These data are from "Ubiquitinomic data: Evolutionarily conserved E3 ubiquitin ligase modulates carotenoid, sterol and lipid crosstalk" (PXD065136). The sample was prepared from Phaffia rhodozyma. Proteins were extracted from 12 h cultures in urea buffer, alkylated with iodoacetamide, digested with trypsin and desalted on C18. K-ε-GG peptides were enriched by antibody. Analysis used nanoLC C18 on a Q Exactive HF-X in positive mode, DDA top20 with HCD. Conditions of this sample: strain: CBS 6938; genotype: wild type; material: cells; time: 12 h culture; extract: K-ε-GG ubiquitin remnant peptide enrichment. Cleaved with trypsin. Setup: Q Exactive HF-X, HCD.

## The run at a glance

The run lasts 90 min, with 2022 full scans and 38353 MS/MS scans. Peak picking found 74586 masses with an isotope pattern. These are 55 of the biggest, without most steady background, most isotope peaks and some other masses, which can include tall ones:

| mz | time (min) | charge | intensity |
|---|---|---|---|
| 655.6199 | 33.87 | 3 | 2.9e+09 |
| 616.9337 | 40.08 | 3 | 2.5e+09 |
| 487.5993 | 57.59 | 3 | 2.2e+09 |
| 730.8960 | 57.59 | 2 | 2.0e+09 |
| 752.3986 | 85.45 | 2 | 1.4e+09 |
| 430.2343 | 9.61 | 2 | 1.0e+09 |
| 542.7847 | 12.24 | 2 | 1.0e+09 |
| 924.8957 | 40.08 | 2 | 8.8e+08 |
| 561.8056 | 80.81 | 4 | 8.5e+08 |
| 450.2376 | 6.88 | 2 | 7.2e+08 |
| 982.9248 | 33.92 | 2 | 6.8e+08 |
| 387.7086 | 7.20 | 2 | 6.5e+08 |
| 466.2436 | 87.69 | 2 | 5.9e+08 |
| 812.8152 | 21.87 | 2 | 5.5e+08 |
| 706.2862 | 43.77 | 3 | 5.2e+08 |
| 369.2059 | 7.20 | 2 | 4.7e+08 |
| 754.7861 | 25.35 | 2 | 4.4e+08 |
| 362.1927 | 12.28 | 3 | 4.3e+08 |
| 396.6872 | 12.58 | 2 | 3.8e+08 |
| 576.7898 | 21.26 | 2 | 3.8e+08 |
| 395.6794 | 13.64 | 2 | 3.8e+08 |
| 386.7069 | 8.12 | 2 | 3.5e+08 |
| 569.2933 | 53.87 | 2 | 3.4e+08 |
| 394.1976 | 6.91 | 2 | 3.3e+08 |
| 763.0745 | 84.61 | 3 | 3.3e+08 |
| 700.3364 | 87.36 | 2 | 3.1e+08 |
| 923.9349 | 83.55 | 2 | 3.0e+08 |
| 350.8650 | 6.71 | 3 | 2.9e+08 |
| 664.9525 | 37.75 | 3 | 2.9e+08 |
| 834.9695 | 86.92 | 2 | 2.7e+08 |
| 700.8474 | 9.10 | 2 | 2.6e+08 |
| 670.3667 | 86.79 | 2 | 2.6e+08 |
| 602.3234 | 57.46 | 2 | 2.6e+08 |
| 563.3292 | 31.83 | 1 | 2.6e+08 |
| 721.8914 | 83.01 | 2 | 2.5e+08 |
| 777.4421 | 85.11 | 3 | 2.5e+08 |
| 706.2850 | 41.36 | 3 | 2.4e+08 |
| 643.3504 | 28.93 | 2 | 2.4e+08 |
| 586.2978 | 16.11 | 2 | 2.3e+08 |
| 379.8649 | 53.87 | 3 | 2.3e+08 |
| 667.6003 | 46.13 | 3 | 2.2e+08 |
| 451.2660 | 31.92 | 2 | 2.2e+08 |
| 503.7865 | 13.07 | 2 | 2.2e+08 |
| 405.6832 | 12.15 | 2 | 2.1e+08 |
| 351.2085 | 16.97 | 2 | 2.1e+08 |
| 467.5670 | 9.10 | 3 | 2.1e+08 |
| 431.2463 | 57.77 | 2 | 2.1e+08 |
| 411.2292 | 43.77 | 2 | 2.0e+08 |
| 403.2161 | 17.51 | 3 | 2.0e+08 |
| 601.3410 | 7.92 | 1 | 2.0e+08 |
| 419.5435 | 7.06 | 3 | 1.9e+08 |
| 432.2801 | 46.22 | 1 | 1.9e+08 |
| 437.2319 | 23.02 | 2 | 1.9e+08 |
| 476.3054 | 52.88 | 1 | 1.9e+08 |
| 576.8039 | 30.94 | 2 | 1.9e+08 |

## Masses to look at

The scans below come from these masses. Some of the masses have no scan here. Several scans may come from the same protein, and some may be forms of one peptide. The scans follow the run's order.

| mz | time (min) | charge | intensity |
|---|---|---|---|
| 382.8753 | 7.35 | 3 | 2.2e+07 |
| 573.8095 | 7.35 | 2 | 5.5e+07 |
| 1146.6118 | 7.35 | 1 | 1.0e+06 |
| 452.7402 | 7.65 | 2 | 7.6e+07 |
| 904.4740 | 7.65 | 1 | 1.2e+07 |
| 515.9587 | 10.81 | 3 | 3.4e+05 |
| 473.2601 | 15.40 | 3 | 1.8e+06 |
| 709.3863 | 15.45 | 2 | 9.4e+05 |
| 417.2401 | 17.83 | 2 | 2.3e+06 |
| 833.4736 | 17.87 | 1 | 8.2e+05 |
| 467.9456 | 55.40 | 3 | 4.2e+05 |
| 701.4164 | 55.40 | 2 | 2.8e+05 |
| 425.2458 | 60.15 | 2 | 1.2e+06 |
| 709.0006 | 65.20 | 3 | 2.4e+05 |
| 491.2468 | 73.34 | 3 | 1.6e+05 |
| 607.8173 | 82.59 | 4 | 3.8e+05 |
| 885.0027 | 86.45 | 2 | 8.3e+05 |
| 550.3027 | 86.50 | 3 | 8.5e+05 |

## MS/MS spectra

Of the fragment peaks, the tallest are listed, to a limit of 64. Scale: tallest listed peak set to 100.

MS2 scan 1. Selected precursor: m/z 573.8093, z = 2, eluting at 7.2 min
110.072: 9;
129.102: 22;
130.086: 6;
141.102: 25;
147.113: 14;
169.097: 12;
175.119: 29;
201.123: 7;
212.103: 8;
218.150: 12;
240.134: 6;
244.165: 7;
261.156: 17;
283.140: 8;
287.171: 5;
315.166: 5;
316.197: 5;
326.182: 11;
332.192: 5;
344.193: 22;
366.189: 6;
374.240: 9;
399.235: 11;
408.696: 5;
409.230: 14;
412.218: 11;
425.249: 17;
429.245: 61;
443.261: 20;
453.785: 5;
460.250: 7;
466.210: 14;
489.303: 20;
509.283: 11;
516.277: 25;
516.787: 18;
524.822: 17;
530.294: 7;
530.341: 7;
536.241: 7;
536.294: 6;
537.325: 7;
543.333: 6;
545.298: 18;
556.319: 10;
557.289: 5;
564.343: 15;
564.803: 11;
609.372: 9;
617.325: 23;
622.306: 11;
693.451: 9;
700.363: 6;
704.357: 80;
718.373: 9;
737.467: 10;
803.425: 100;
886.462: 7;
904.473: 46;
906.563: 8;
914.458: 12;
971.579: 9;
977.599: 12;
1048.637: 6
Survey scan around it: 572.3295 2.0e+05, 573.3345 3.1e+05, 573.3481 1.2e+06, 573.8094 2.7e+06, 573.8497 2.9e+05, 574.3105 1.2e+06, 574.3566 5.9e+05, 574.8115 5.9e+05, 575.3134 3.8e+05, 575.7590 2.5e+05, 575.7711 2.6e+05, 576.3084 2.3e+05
Candidate sequences:
1) K(+114.04)TVSTSPNAK (firm, 99%)
Matched peaks:
110.072: 9 [n/a];
129.102: 22 [y1-H2O];
130.086: 6 [y1-NH3];
141.102: 25 [n/a];
147.113: 14 [y1];
169.097: 12 [n/a];
175.119: 29 [n/a];
201.123: 7 [y2-NH3];
212.103: 8 [internal-PN];
218.150: 12 [y2];
240.134: 6 [n/a];
244.165: 7 [n/a];
261.156: 17 [n/a];
283.140: 8 [internal-PNA];
287.171: 5 [n/a];
315.166: 5 [y3-NH3];
316.197: 5 [a2];
326.182: 11 [b2-H2O];
332.192: 5 [y3];
344.193: 22 [b2];
366.189: 6 [n/a];
374.240: 9 [n/a];
399.235: 11 [n/a];
408.696: 5 [n/a];
409.230: 14 [n/a];
412.218: 11 [y4-NH3];
425.249: 17 [b3-H2O];
429.245: 61 [y4];
443.261: 20 [b3];
453.785: 5 [n/a];
460.250: 7 [n/a];
466.210: 14 [n/a];
489.303: 20 [n/a];
509.283: 11 [n/a];
516.277: 25 [y5];
516.787: 18 [n/a];
524.822: 17 [n/a];
530.294: 7 [b4];
530.341: 7 [n/a];
536.241: 7 [n/a];
536.294: 6 [n/a];
537.325: 7 [n/a];
543.333: 6 [n/a];
545.298: 18 [n/a];
556.319: 10 [n/a];
557.289: 5 [n/a];
564.343: 15 [n/a];
564.803: 11 [parent-H2O²⁺];
609.372: 9 [n/a];
617.325: 23 [y6];
622.306: 11 [n/a];
693.451: 9 [n/a];
700.363: 6 [b6-H2O];
704.357: 80 [y7];
718.373: 9 [b6];
737.467: 10 [n/a];
803.425: 100 [y8];
886.462: 7 [y9-H2O];
904.473: 46 [y9];
906.563: 8 [n/a];
914.458: 12 [n/a];
971.579: 9 [n/a];
977.599: 12 [n/a];
1048.637: 6 [n/a]

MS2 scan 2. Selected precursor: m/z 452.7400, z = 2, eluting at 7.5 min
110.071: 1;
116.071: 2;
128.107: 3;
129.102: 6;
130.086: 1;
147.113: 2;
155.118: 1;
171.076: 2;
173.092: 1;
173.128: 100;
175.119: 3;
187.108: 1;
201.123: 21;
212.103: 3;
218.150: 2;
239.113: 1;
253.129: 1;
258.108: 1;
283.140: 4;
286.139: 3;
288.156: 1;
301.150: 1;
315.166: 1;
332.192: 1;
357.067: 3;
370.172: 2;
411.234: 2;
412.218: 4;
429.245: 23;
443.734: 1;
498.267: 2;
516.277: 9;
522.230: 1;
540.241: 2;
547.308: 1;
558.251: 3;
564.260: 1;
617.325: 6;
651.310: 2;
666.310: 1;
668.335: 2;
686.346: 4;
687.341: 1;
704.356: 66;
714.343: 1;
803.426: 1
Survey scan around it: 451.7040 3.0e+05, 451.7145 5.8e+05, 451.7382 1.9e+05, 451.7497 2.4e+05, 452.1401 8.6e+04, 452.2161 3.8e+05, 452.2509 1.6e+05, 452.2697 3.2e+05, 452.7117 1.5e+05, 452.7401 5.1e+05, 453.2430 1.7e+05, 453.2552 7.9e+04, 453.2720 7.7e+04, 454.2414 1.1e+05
Compared with scan 1, this peptide measures about 242.14 Da lighter. The peaks in common include scan 1's y1, y2, y3, y4, y5, y6, y7 and y8. Shifted by that mass: scan 1's b3 to 201.123 (b2 here), b4 to 288.156 (b3 here).
Candidate sequences:
1) TVSTSPNAK (firm, 99%)
Matched peaks:
110.071: 1 [n/a];
116.071: 2 [n/a];
128.107: 3 [n/a];
129.102: 6 [y1-H2O];
130.086: 1 [y1-NH3];
147.113: 2 [y1];
155.118: 1 [n/a];
171.076: 2 [n/a];
173.092: 1 [n/a];
173.128: 100 [a2];
175.119: 3 [n/a];
187.108: 1 [internal-VS];
201.123: 21 [b2];
212.103: 3 [internal-PN];
218.150: 2 [y2];
239.113: 1 [n/a];
253.129: 1 [n/a];
258.108: 1 [n/a];
283.140: 4 [internal-PNA];
286.139: 3 [internal-TSP];
288.156: 1 [b3];
301.150: 1 [n/a];
315.166: 1 [y3-NH3];
332.192: 1 [y3];
357.067: 3 [n/a];
370.172: 2 [internal-SPNA];
411.234: 2 [y4-H2O];
412.218: 4 [y4-NH3];
429.245: 23 [y4];
443.734: 1 [parent-H2O²⁺];
498.267: 2 [y5-H2O];
516.277: 9 [y5];
522.230: 1 [n/a];
540.241: 2 [n/a];
547.308: 1 [n/a];
558.251: 3 [n/a];
564.260: 1 [n/a];
617.325: 6 [y6];
651.310: 2 [n/a];
666.310: 1 [n/a];
668.335: 2 [n/a];
686.346: 4 [y7-H2O];
687.341: 1 [n/a];
704.356: 66 [y7];
714.343: 1 [n/a];
803.426: 1 [y8]

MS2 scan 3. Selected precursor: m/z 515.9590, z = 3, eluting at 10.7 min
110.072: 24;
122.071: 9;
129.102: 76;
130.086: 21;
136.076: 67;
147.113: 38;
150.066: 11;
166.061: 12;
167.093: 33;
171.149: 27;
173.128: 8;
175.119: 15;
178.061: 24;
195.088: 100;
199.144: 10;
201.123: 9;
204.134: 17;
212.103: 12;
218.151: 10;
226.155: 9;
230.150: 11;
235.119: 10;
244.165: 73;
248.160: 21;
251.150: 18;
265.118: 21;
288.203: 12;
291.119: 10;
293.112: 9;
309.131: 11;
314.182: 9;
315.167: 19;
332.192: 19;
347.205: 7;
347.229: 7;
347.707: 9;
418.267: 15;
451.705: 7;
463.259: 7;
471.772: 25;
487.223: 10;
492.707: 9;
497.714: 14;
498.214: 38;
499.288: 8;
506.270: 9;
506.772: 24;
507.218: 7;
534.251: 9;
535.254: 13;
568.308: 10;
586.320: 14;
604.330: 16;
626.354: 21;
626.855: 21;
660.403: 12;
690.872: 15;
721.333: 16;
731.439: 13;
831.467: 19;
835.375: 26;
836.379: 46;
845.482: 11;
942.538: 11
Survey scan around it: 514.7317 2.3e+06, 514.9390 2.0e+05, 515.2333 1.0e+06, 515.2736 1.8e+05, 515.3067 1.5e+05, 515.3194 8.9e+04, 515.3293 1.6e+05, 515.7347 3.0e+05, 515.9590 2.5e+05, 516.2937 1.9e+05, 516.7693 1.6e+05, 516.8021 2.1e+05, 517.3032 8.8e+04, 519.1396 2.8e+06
Candidate sequences:
1) KTVSTSPNAK(+114.04)AVTK (firm, 99%)
Matched peaks:
110.072: 24 [n/a];
122.071: 9 [n/a];
129.102: 76 [y1-H2O];
130.086: 21 [y1-NH3];
136.076: 67 [n/a];
147.113: 38 [y1];
150.066: 11 [n/a];
166.061: 12 [n/a];
167.093: 33 [n/a];
171.149: 27 [n/a];
173.128: 8 [n/a];
175.119: 15 [n/a];
178.061: 24 [n/a];
195.088: 100 [n/a];
199.144: 10 [n/a];
201.123: 9 [y4-NH3²⁺];
204.134: 17 [n/a];
212.103: 12 [n/a];
218.151: 10 [n/a];
226.155: 9 [n/a];
230.150: 11 [b2];
235.119: 10 [n/a];
244.165: 73 [n/a];
248.160: 21 [y2];
251.150: 18 [n/a];
265.118: 21 [n/a];
288.203: 12 [n/a];
291.119: 10 [n/a];
293.112: 9 [n/a];
309.131: 11 [n/a];
314.182: 9 [n/a];
315.167: 19 [n/a];
332.192: 19 [n/a];
347.205: 7 [n/a];
347.229: 7 [y3];
347.707: 9 [n/a];
418.267: 15 [y4];
451.705: 7 [n/a];
463.259: 7 [y8-NH3²⁺];
471.772: 25 [y8²⁺];
487.223: 10 [n/a];
492.707: 9 [n/a];
497.714: 14 [n/a];
498.214: 38 [n/a];
499.288: 8 [b5-H2O];
506.270: 9 [n/a];
506.772: 24 [y9-NH3²⁺];
507.218: 7 [n/a];
534.251: 9 [n/a];
535.254: 13 [n/a];
568.308: 10 [n/a];
586.320: 14 [b6-H2O];
604.330: 16 [b6];
626.354: 21 [n/a];
626.855: 21 [n/a];
660.403: 12 [y5];
690.872: 15 [n/a];
721.333: 16 [n/a];
731.439: 13 [y6];
831.467: 19 [n/a];
835.375: 26 [n/a];
836.379: 46 [n/a];
845.482: 11 [y7];
942.538: 11 [y8]

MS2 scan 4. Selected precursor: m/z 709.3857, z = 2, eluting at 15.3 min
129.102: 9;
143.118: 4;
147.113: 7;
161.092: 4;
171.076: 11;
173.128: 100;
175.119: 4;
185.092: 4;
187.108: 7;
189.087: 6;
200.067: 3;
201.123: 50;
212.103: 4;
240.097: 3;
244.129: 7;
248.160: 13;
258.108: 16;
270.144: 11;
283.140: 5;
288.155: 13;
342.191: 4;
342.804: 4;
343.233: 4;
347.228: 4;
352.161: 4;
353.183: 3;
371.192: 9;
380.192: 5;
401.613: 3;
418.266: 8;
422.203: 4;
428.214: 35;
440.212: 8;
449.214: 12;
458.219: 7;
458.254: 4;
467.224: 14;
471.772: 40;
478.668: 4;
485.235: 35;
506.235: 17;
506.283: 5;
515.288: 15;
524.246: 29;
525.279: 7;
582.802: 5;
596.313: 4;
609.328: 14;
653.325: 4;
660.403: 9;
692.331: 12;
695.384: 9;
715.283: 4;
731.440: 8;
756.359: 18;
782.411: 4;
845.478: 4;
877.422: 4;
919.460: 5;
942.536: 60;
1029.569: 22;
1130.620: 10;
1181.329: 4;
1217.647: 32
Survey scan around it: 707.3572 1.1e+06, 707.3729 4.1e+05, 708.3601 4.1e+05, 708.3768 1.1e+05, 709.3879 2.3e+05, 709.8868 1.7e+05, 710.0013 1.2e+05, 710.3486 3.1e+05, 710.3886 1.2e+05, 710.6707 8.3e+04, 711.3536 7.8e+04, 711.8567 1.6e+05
Against scan 3, the neutral mass is about 128.10 Da lighter. Recurring here: that scan's y2, y3, y4, y5, y6, y7, y8 and y8²⁺.
Candidate sequences:
1) TVSTSPNAK(+114.04)AVTK (firm, 99%)
Matched peaks:
129.102: 9 [y1-H2O];
143.118: 4 [n/a];
147.113: 7 [y1];
161.092: 4 [internal-ST-CO];
171.076: 11 [internal-ST-H2O];
173.128: 100 [a2];
175.119: 4 [n/a];
185.092: 4 [internal-SP];
187.108: 7 [internal-VS];
189.087: 6 [internal-ST];
200.067: 3 [n/a];
201.123: 50 [b2];
212.103: 4 [internal-PN];
240.097: 3 [n/a];
244.129: 7 [n/a];
248.160: 13 [y2];
258.108: 16 [n/a];
270.144: 11 [b3-H2O];
283.140: 5 [internal-PNA];
288.155: 13 [b3];
342.191: 4 [n/a];
342.804: 4 [n/a];
343.233: 4 [n/a];
347.228: 4 [y3];
352.161: 4 [n/a];
353.183: 3 [n/a];
371.192: 9 [b4-H2O];
380.192: 5 [n/a];
401.613: 3 [n/a];
418.266: 8 [y4];
422.203: 4 [n/a];
428.214: 35 [n/a];
440.212: 8 [n/a];
449.214: 12 [n/a];
458.219: 7 [b5-H2O];
458.254: 4 [n/a];
467.224: 14 [n/a];
471.772: 40 [y8²⁺];
478.668: 4 [n/a];
485.235: 35 [n/a];
506.235: 17 [n/a];
506.283: 5 [y9-H2O²⁺];
515.288: 15 [y9²⁺];
524.246: 29 [n/a];
525.279: 7 [internal-PNAK(+114.04)];
582.802: 5 [n/a];
596.313: 4 [internal-PNAK(+114.04)A];
609.328: 14 [y11²⁺];
653.325: 4 [n/a];
660.403: 9 [y5];
692.331: 12 [n/a];
695.384: 9 [internal-PNAK(+114.04)AV];
715.283: 4 [n/a];
731.440: 8 [y6];
756.359: 18 [n/a];
782.411: 4 [n/a];
845.478: 4 [y7];
877.422: 4 [n/a];
919.460: 5 [n/a];
942.536: 60 [y8];
1029.569: 22 [y9];
1130.620: 10 [y10];
1181.329: 4 [n/a];
1217.647: 32 [y11]

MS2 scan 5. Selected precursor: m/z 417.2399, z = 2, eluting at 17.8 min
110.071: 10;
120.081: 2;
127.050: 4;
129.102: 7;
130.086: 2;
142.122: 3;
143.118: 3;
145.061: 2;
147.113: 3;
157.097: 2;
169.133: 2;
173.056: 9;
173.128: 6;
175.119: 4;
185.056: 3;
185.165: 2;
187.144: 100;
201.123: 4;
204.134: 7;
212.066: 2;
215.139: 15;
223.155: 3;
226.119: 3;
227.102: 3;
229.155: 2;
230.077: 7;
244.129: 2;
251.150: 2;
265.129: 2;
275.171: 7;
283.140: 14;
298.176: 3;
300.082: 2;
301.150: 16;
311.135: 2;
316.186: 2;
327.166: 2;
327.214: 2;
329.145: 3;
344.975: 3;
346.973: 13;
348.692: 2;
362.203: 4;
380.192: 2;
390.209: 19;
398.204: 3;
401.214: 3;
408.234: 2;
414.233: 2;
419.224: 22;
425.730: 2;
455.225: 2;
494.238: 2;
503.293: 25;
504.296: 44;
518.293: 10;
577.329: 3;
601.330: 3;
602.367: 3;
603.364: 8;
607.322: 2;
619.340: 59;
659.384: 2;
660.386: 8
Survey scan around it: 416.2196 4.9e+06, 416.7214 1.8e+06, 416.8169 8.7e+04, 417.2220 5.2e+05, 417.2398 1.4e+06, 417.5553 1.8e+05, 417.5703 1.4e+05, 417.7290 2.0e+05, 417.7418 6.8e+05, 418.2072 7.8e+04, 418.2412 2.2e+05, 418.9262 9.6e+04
Candidate sequences:
1) TITVGSAGK (firm, 99%)
Matched peaks:
110.071: 10 [n/a];
120.081: 2 [n/a];
127.050: 4 [internal-GS-H2O];
129.102: 7 [y1-H2O];
130.086: 2 [y1-NH3];
142.122: 3 [n/a];
143.118: 3 [n/a];
145.061: 2 [internal-GS];
147.113: 3 [y1];
157.097: 2 [internal-VG];
169.133: 2 [n/a];
173.056: 9 [n/a];
173.128: 6 [internal-TV-CO];
175.119: 4 [n/a];
185.056: 3 [n/a];
185.165: 2 [n/a];
187.144: 100 [a2];
201.123: 4 [internal-TV];
204.134: 7 [y2];
212.066: 2 [n/a];
215.139: 15 [b2];
223.155: 3 [n/a];
226.119: 3 [internal-VGS-H2O];
227.102: 3 [n/a];
229.155: 2 [n/a];
230.077: 7 [n/a];
244.129: 2 [internal-VGS];
251.150: 2 [n/a];
265.129: 2 [n/a];
275.171: 7 [y3];
283.140: 14 [n/a];
298.176: 3 [b3-H2O];
300.082: 2 [n/a];
301.150: 16 [n/a];
311.135: 2 [n/a];
316.186: 2 [b3];
327.166: 2 [n/a];
327.214: 2 [n/a];
329.145: 3 [n/a];
344.975: 3 [n/a];
346.973: 13 [n/a];
348.692: 2 [n/a];
362.203: 4 [y4];
380.192: 2 [n/a];
390.209: 19 [n/a];
398.204: 3 [n/a];
401.214: 3 [y5-H2O];
408.234: 2 [parent-H2O²⁺];
414.233: 2 [n/a];
419.224: 22 [y5];
425.730: 2 [n/a];
455.225: 2 [n/a];
494.238: 2 [n/a];
503.293: 25 [n/a];
504.296: 44 [n/a];
518.293: 10 [y6];
577.329: 3 [n/a];
601.330: 3 [y7-H2O];
602.367: 3 [n/a];
603.364: 8 [n/a];
607.322: 2 [n/a];
619.340: 59 [y7];
659.384: 2 [n/a];
660.386: 8 [n/a]

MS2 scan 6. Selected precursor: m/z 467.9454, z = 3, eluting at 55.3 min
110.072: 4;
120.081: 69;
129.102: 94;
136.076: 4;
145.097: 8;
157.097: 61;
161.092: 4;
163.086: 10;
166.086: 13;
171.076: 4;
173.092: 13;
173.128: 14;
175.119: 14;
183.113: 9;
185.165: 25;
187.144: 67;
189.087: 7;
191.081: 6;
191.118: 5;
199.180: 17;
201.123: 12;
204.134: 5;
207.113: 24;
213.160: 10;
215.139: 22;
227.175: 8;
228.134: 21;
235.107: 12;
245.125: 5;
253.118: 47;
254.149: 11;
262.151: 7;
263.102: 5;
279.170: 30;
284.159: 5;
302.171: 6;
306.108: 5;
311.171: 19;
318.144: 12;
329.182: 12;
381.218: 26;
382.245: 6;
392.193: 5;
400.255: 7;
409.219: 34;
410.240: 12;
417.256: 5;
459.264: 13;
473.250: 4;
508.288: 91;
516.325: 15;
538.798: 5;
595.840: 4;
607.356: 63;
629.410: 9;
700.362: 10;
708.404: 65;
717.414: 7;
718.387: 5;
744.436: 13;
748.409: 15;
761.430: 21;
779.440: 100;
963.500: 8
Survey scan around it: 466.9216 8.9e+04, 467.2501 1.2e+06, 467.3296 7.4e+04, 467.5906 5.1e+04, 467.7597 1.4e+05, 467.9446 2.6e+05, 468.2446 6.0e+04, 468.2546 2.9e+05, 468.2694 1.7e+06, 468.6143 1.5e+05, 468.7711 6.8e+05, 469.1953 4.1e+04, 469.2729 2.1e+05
Candidate sequences:
1) VLIINTPHNPVGK (good, 90%)
Matched peaks:
110.072: 4 [imm H];
120.081: 69 [n/a];
129.102: 94 [y1-H2O];
136.076: 4 [n/a];
145.097: 8 [n/a];
157.097: 61 [n/a];
161.092: 4 [n/a];
163.086: 10 [n/a];
166.086: 13 [n/a];
171.076: 4 [n/a];
173.092: 13 [n/a];
173.128: 14 [n/a];
175.119: 14 [n/a];
183.113: 9 [n/a];
185.165: 25 [a2];
187.144: 67 [n/a];
189.087: 7 [n/a];
191.081: 6 [n/a];
191.118: 5 [n/a];
199.180: 17 [n/a];
201.123: 12 [n/a];
204.134: 5 [y2];
207.113: 24 [n/a];
213.160: 10 [b2];
215.139: 22 [n/a];
227.175: 8 [n/a];
228.134: 21 [n/a];
235.107: 12 [n/a];
245.125: 5 [n/a];
253.118: 47 [n/a];
254.149: 11 [n/a];
262.151: 7 [n/a];
263.102: 5 [n/a];
279.170: 30 [n/a];
284.159: 5 [n/a];
302.171: 6 [n/a];
306.108: 5 [n/a];
311.171: 19 [n/a];
318.144: 12 [n/a];
329.182: 12 [n/a];
381.218: 26 [n/a];
382.245: 6 [y4-H2O];
392.193: 5 [n/a];
400.255: 7 [y4];
409.219: 34 [n/a];
410.240: 12 [n/a];
417.256: 5 [n/a];
459.264: 13 [n/a];
473.250: 4 [y9-H2O²⁺];
508.288: 91 [n/a];
516.325: 15 [n/a];
538.798: 5 [y10²⁺];
595.840: 4 [n/a];
607.356: 63 [n/a];
629.410: 9 [n/a];
700.362: 10 [n/a];
708.404: 65 [n/a];
717.414: 7 [n/a];
718.387: 5 [n/a];
744.436: 13 [n/a];
748.409: 15 [y7];
761.430: 21 [n/a];
779.440: 100 [n/a];
963.500: 8 [y9]
Probable second peptide in the scan: GVATVVFSR, charge 2, m/z 468.27; its peaks: b2 157.097, y1 175.119, b3 228.134, y2 262.151, b4 329.182, y3 409.219, y4 508.288, y5 607.356, y6 708.404, y7 779.440

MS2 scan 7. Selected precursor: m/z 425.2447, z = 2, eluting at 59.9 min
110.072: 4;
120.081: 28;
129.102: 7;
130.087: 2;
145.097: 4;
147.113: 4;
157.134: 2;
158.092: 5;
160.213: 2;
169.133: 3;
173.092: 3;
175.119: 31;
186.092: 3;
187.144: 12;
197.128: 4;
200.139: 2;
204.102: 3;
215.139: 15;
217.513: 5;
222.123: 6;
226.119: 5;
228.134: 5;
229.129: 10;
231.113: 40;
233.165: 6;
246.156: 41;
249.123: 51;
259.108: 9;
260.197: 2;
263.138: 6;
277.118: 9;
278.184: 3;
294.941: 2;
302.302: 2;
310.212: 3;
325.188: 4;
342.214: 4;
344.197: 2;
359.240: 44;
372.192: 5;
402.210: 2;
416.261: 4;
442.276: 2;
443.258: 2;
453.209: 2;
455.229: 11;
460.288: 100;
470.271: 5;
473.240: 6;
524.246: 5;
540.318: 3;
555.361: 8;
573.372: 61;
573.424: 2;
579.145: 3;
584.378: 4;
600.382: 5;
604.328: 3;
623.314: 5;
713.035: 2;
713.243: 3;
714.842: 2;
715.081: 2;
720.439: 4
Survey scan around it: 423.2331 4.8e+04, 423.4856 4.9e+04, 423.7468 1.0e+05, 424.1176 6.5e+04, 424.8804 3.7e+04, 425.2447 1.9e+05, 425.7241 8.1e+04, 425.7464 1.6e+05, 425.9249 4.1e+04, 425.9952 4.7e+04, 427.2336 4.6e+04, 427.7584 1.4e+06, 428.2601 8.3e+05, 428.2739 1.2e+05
Candidate sequences:
1) EFLTIAR (firm, 99%)
Matched peaks:
110.072: 4 [n/a];
120.081: 28 [imm F];
129.102: 7 [n/a];
130.087: 2 [n/a];
145.097: 4 [n/a];
147.113: 4 [n/a];
157.134: 2 [n/a];
158.092: 5 [y1-NH3];
160.213: 2 [n/a];
169.133: 3 [n/a];
173.092: 3 [n/a];
175.119: 31 [y1];
186.092: 3 [n/a];
187.144: 12 [internal-LT-CO];
197.128: 4 [internal-LT-H2O];
200.139: 2 [n/a];
204.102: 3 [n/a];
215.139: 15 [internal-LT];
217.513: 5 [n/a];
222.123: 6 [n/a];
226.119: 5 [n/a];
228.134: 5 [n/a];
229.129: 10 [y2-NH3];
231.113: 40 [n/a];
233.165: 6 [n/a];
246.156: 41 [y2];
249.123: 51 [a2];
259.108: 9 [b2-H2O];
260.197: 2 [n/a];
263.138: 6 [n/a];
277.118: 9 [b2];
278.184: 3 [y5-H2O²⁺];
294.941: 2 [n/a];
302.302: 2 [n/a];
310.212: 3 [n/a];
325.188: 4 [n/a];
342.214: 4 [y3-NH3];
344.197: 2 [n/a];
359.240: 44 [y3];
372.192: 5 [b3-H2O];
402.210: 2 [n/a];
416.261: 4 [n/a];
442.276: 2 [y4-H2O];
443.258: 2 [y4-NH3];
453.209: 2 [n/a];
455.229: 11 [n/a];
460.288: 100 [y4];
470.271: 5 [n/a];
473.240: 6 [b4-H2O];
524.246: 5 [n/a];
540.318: 3 [n/a];
555.361: 8 [y5-H2O];
573.372: 61 [y5];
573.424: 2 [n/a];
579.145: 3 [n/a];
584.378: 4 [n/a];
600.382: 5 [n/a];
604.328: 3 [b5];
623.314: 5 [n/a];
713.035: 2 [n/a];
713.243: 3 [n/a];
714.842: 2 [n/a];
715.081: 2 [n/a];
720.439: 4 [y6]

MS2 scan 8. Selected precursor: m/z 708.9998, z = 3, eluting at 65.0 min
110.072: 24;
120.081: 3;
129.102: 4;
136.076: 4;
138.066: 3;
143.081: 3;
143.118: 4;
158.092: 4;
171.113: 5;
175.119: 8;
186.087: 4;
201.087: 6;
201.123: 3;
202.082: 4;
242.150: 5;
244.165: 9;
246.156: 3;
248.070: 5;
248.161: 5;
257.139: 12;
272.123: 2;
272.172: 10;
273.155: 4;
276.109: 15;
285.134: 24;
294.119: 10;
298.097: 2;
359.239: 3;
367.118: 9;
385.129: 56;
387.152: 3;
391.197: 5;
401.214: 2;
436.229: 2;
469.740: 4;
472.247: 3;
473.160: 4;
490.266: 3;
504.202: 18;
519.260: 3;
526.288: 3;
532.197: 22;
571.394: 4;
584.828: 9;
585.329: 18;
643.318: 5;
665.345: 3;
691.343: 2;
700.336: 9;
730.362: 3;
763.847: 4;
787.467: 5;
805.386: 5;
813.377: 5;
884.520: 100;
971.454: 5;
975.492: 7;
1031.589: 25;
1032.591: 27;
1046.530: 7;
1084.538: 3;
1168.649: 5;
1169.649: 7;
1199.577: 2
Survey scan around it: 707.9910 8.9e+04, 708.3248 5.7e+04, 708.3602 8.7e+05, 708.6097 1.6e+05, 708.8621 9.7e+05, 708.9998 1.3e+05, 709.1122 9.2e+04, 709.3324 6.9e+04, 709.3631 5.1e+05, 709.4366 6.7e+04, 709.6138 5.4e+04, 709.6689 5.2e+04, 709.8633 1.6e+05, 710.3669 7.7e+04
Candidate sequences:
1) AAEDIVENDVMAHHYSPAR (good, 90%)
Matched peaks:
110.072: 24 [imm H];
120.081: 3 [n/a];
129.102: 4 [n/a];
136.076: 4 [imm Y];
138.066: 3 [n/a];
143.081: 3 [b2];
143.118: 4 [n/a];
158.092: 4 [y1-NH3];
171.113: 5 [n/a];
175.119: 8 [y1];
186.087: 4 [n/a];
201.087: 6 [n/a];
201.123: 3 [n/a];
202.082: 4 [n/a];
242.150: 5 [n/a];
244.165: 9 [n/a];
246.156: 3 [y2];
248.070: 5 [n/a];
248.161: 5 [n/a];
257.139: 12 [n/a];
272.123: 2 [b3];
272.172: 10 [n/a];
273.155: 4 [n/a];
276.109: 15 [n/a];
285.134: 24 [n/a];
294.119: 10 [n/a];
298.097: 2 [n/a];
359.239: 3 [n/a];
367.118: 9 [n/a];
385.129: 56 [n/a];
387.152: 3 [b4];
391.197: 5 [n/a];
401.214: 2 [n/a];
436.229: 2 [n/a];
469.740: 4 [n/a];
472.247: 3 [n/a];
473.160: 4 [n/a];
490.266: 3 [n/a];
504.202: 18 [n/a];
519.260: 3 [n/a];
526.288: 3 [n/a];
532.197: 22 [n/a];
571.394: 4 [n/a];
584.828: 9 [n/a];
585.329: 18 [n/a];
643.318: 5 [n/a];
665.345: 3 [n/a];
691.343: 2 [n/a];
700.336: 9 [n/a];
730.362: 3 [y6];
763.847: 4 [y13²⁺];
787.467: 5 [n/a];
805.386: 5 [n/a];
813.377: 5 [y14²⁺];
884.520: 100 [n/a];
971.454: 5 [n/a];
975.492: 7 [n/a];
1031.589: 25 [n/a];
1032.591: 27 [n/a];
1046.530: 7 [n/a];
1084.538: 3 [n/a];
1168.649: 5 [n/a];
1169.649: 7 [n/a];
1199.577: 2 [n/a]
Probable second peptide in the scan: SGGVGGRPSSEILGGAHLGGIGNTGGNAEPR, charge 4, m/z 708.61; its peaks: b3 202.082, y2 272.172, y3 401.214, y6 643.318, y7 700.336, b11 971.454, b12 1084.538, y13 1199.577

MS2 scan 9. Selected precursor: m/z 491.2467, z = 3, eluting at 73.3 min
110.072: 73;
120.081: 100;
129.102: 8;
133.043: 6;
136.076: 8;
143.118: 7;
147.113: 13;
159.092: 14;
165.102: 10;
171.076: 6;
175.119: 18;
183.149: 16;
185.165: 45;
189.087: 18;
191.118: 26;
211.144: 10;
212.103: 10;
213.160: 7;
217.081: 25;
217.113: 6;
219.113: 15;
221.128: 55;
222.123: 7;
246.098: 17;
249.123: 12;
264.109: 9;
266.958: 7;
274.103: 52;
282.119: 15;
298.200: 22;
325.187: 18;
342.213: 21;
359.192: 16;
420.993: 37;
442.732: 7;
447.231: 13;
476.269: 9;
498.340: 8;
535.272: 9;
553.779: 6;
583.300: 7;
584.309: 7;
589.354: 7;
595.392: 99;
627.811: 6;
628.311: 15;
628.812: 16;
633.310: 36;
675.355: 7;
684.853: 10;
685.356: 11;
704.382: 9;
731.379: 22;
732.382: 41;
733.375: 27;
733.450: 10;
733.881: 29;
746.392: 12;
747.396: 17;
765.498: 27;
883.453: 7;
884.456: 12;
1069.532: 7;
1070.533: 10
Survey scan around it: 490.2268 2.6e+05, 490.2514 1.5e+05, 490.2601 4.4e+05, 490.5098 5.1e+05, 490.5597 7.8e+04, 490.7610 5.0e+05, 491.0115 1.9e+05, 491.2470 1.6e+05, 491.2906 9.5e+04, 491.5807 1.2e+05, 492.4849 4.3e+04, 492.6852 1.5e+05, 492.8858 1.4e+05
Candidate sequences:
1) FAFC(+57.02)K(+114.04)DIDTLK (firm, 99%)
Matched peaks:
110.072: 73 [n/a];
120.081: 100 [imm F];
129.102: 8 [y1-H2O];
133.043: 6 [imm C(cam)];
136.076: 8 [n/a];
143.118: 7 [n/a];
147.113: 13 [y1];
159.092: 14 [n/a];
165.102: 10 [n/a];
171.076: 6 [n/a];
175.119: 18 [n/a];
183.149: 16 [n/a];
185.165: 45 [n/a];
189.087: 18 [n/a];
191.118: 26 [a2];
211.144: 10 [n/a];
212.103: 10 [n/a];
213.160: 7 [n/a];
217.081: 25 [n/a];
217.113: 6 [n/a];
219.113: 15 [b2];
221.128: 55 [n/a];
222.123: 7 [n/a];
246.098: 17 [n/a];
249.123: 12 [n/a];
264.109: 9 [n/a];
266.958: 7 [n/a];
274.103: 52 [n/a];
282.119: 15 [n/a];
298.200: 22 [n/a];
325.187: 18 [n/a];
342.213: 21 [n/a];
359.192: 16 [n/a];
420.993: 37 [n/a];
442.732: 7 [n/a];
447.231: 13 [n/a];
476.269: 9 [y4];
498.340: 8 [n/a];
535.272: 9 [n/a];
553.779: 6 [y8²⁺];
583.300: 7 [n/a];
584.309: 7 [n/a];
589.354: 7 [y5];
595.392: 99 [n/a];
627.811: 6 [n/a];
628.311: 15 [n/a];
628.812: 16 [n/a];
633.310: 36 [n/a];
675.355: 7 [n/a];
684.853: 10 [n/a];
685.356: 11 [n/a];
704.382: 9 [y6];
731.379: 22 [n/a];
732.382: 41 [n/a];
733.375: 27 [n/a];
733.450: 10 [n/a];
733.881: 29 [n/a];
746.392: 12 [n/a];
747.396: 17 [n/a];
765.498: 27 [n/a];
883.453: 7 [n/a];
884.456: 12 [n/a];
1069.532: 7 [n/a];
1070.533: 10 [n/a]

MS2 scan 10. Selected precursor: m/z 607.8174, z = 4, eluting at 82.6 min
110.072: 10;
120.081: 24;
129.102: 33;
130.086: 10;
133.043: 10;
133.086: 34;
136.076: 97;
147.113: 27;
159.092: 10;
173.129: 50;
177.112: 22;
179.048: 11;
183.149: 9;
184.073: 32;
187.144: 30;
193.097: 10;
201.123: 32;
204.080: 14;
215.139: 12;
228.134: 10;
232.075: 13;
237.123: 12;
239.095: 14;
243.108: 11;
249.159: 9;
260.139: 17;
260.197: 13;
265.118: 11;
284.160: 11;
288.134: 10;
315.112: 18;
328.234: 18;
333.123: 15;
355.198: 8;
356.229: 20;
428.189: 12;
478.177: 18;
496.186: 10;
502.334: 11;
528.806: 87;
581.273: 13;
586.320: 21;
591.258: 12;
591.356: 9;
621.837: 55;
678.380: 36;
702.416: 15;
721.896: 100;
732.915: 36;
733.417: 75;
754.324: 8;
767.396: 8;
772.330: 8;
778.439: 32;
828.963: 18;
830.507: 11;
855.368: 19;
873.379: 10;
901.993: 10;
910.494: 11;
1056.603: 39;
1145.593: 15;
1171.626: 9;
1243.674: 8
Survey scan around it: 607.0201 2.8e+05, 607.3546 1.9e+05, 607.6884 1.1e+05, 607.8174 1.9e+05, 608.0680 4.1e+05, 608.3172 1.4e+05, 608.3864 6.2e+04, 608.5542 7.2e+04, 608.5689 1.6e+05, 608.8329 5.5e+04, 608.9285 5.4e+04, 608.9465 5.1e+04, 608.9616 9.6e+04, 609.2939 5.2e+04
Candidate sequences:
1) C(+57.02)ATYLYTLSIADPEKAEK(+114.04)LK (firm, 99%)
Matched peaks:
110.072: 10 [n/a];
120.081: 24 [n/a];
129.102: 33 [y1-H2O];
130.086: 10 [y1-NH3];
133.043: 10 [a1];
133.086: 34 [n/a];
136.076: 97 [imm Y];
147.113: 27 [y1];
159.092: 10 [n/a];
173.129: 50 [internal-LS-CO];
177.112: 22 [n/a];
179.048: 11 [n/a];
183.149: 9 [n/a];
184.073: 32 [n/a];
187.144: 30 [internal-TL-CO];
193.097: 10 [n/a];
201.123: 32 [internal-LS];
204.080: 14 [a2];
215.139: 12 [internal-TL];
228.134: 10 [n/a];
232.075: 13 [b2];
237.123: 12 [internal-TY-CO];
239.095: 14 [n/a];
243.108: 11 [n/a];
249.159: 9 [n/a];
260.139: 17 [n/a];
260.197: 13 [y2];
265.118: 11 [internal-TY];
284.160: 11 [n/a];
288.134: 10 [n/a];
315.112: 18 [b3-H2O];
328.234: 18 [internal-K(+114.04)L-CO];
333.123: 15 [b3];
355.198: 8 [internal-PEK];
356.229: 20 [internal-K(+114.04)L];
428.189: 12 [n/a];
478.177: 18 [b4-H2O];
496.186: 10 [b4];
502.334: 11 [y3];
528.806: 87 [y8²⁺];
581.273: 13 [n/a];
586.320: 21 [y9²⁺];
591.258: 12 [b5-H2O];
591.356: 9 [n/a];
621.837: 55 [y10²⁺];
678.380: 36 [y11²⁺];
702.416: 15 [y5];
721.896: 100 [y12²⁺];
732.915: 36 [n/a];
733.417: 75 [n/a];
754.324: 8 [b6-H2O];
767.396: 8 [n/a];
772.330: 8 [b6];
778.439: 32 [y13²⁺];
828.963: 18 [y14²⁺];
830.507: 11 [y6];
855.368: 19 [b7-H2O];
873.379: 10 [b7];
901.993: 10 [n/a];
910.494: 11 [y15²⁺];
1056.603: 39 [y8];
1145.593: 15 [n/a];
1171.626: 9 [y9];
1243.674: 8 [n/a]

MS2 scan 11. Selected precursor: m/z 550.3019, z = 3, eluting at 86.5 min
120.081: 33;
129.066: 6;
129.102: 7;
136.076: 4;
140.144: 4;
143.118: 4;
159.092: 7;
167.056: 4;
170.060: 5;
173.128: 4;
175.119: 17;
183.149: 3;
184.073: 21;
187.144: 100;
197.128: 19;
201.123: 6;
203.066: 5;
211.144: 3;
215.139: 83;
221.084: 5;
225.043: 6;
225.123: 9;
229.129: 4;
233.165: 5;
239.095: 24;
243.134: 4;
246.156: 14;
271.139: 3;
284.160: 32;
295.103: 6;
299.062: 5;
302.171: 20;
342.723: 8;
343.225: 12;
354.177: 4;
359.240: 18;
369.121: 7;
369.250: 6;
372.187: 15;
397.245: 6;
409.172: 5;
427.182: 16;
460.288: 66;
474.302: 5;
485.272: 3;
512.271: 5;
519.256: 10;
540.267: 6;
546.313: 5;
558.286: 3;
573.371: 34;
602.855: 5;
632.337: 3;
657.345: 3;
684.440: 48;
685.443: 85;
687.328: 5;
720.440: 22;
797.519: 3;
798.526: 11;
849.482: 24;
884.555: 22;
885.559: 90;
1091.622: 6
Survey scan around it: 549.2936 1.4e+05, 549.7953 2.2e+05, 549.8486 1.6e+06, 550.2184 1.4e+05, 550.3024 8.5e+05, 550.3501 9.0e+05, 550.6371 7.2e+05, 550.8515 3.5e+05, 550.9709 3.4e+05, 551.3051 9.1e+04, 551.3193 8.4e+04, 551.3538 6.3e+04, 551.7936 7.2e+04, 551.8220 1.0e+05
Against scan 7, this peptide measures about 799.41 Da heavier. The peaks in common include that scan's y1, y2, y3, y4, y5 and y6.
Candidate sequences:
1) EISDIK(+114.04)EFLTIAR (firm, 99%)
Matched peaks:
120.081: 33 [imm F];
129.066: 6 [n/a];
129.102: 7 [n/a];
136.076: 4 [n/a];
140.144: 4 [n/a];
143.118: 4 [n/a];
159.092: 7 [n/a];
167.056: 4 [n/a];
170.060: 5 [n/a];
173.128: 4 [n/a];
175.119: 17 [y1];
183.149: 3 [n/a];
184.073: 21 [n/a];
187.144: 100 [n/a];
197.128: 19 [n/a];
201.123: 6 [n/a];
203.066: 5 [n/a];
211.144: 3 [n/a];
215.139: 83 [a2];
221.084: 5 [n/a];
225.043: 6 [n/a];
225.123: 9 [b2-H2O];
229.129: 4 [y2-NH3];
233.165: 5 [n/a];
239.095: 24 [n/a];
243.134: 4 [b2];
246.156: 14 [y2];
271.139: 3 [n/a];
284.160: 32 [n/a];
295.103: 6 [n/a];
299.062: 5 [n/a];
302.171: 20 [a3];
342.723: 8 [n/a];
343.225: 12 [n/a];
354.177: 4 [n/a];
359.240: 18 [y3];
369.121: 7 [n/a];
369.250: 6 [n/a];
372.187: 15 [n/a];
397.245: 6 [n/a];
409.172: 5 [n/a];
427.182: 16 [b4-H2O];
460.288: 66 [y4];
474.302: 5 [n/a];
485.272: 3 [internal-IK(+114.04)E];
512.271: 5 [n/a];
519.256: 10 [internal-K(+114.04)EF];
540.267: 6 [b5-H2O];
546.313: 5 [y8²⁺];
558.286: 3 [internal-SDIK(+114.04)];
573.371: 34 [y5];
602.855: 5 [y9²⁺];
632.337: 3 [internal-IK(+114.04)EF];
657.345: 3 [n/a];
684.440: 48 [n/a];
685.443: 85 [n/a];
687.328: 5 [n/a];
720.440: 22 [y6];
797.519: 3 [n/a];
798.526: 11 [n/a];
849.482: 24 [y7];
884.555: 22 [n/a];
885.559: 90 [n/a];
1091.622: 6 [y8]

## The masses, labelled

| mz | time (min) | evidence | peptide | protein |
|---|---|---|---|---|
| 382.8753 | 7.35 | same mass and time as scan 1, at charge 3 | K(+114.04)TVSTSPNAK | Ribosomal protein l38e (A0A0F7SLQ9) |
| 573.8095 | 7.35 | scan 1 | K(+114.04)TVSTSPNAK | Ribosomal protein l38e (A0A0F7SLQ9) |
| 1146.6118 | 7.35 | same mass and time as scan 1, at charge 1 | K(+114.04)TVSTSPNAK | Ribosomal protein l38e (A0A0F7SLQ9) |
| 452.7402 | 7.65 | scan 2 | TVSTSPNAK | Ribosomal protein l38e (A0A0F7SLQ9) |
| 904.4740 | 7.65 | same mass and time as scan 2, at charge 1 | TVSTSPNAK | Ribosomal protein l38e (A0A0F7SLQ9) |
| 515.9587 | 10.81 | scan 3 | KTVSTSPNAK(+114.04)AVTK | Ribosomal protein l38e (A0A0F7SLQ9) |
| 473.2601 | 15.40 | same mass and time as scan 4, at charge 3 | TVSTSPNAK(+114.04)AVTK | Ribosomal protein l38e (A0A0F7SLQ9) |
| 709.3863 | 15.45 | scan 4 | TVSTSPNAK(+114.04)AVTK | Ribosomal protein l38e (A0A0F7SLQ9) |
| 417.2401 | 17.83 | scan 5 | TITVGSAGK | 1-aminocyclopropane-1-carboxylate synthase, and related proteins (A0A0F7SGE6) |
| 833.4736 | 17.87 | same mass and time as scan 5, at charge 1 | TITVGSAGK | 1-aminocyclopropane-1-carboxylate synthase, and related proteins (A0A0F7SGE6) |
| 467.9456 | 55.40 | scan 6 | VLIINTPHNPVGK | 1-aminocyclopropane-1-carboxylate synthase, and related proteins (A0A0F7SGE6) |
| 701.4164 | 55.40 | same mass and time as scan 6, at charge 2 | VLIINTPHNPVGK | 1-aminocyclopropane-1-carboxylate synthase, and related proteins (A0A0F7SGE6) |
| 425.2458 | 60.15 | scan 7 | EFLTIAR | Ribosomal protein l38e (A0A0F7SLQ9) |
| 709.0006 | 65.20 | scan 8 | AAEDIVENDVMAHHYSPAR | 1-aminocyclopropane-1-carboxylate synthase, and related proteins (A0A0F7SGE6) |
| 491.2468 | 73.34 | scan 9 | FAFC(+57.02)K(+114.04)DIDTLK | 1-aminocyclopropane-1-carboxylate synthase, and related proteins (A0A0F7SGE6) |
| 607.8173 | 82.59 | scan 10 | C(+57.02)ATYLYTLSIADPEKAEK(+114.04)LK | Ribosomal protein l38e (A0A0F7SLQ9) |
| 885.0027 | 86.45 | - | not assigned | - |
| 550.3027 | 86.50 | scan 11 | EISDIK(+114.04)EFLTIAR | Ribosomal protein l38e (A0A0F7SLQ9) |

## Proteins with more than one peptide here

- Scans 1, 2, 3, 4, 7, 10 and 11: 7 peptides of Ribosomal protein l38e (A0A0F7SLQ9, Phaffia rhodozyma). These scans cover residues 4-16, 27-40 and 45-64 of its 85 residues.
- Scans 5, 6, 8 and 9: 4 peptides of 1-aminocyclopropane-1-carboxylate synthase, and related proteins (A0A0F7SGE6, Phaffia rhodozyma). These scans cover residues 65-83, 199-211, 261-269 and 418-428 of its 443 residues.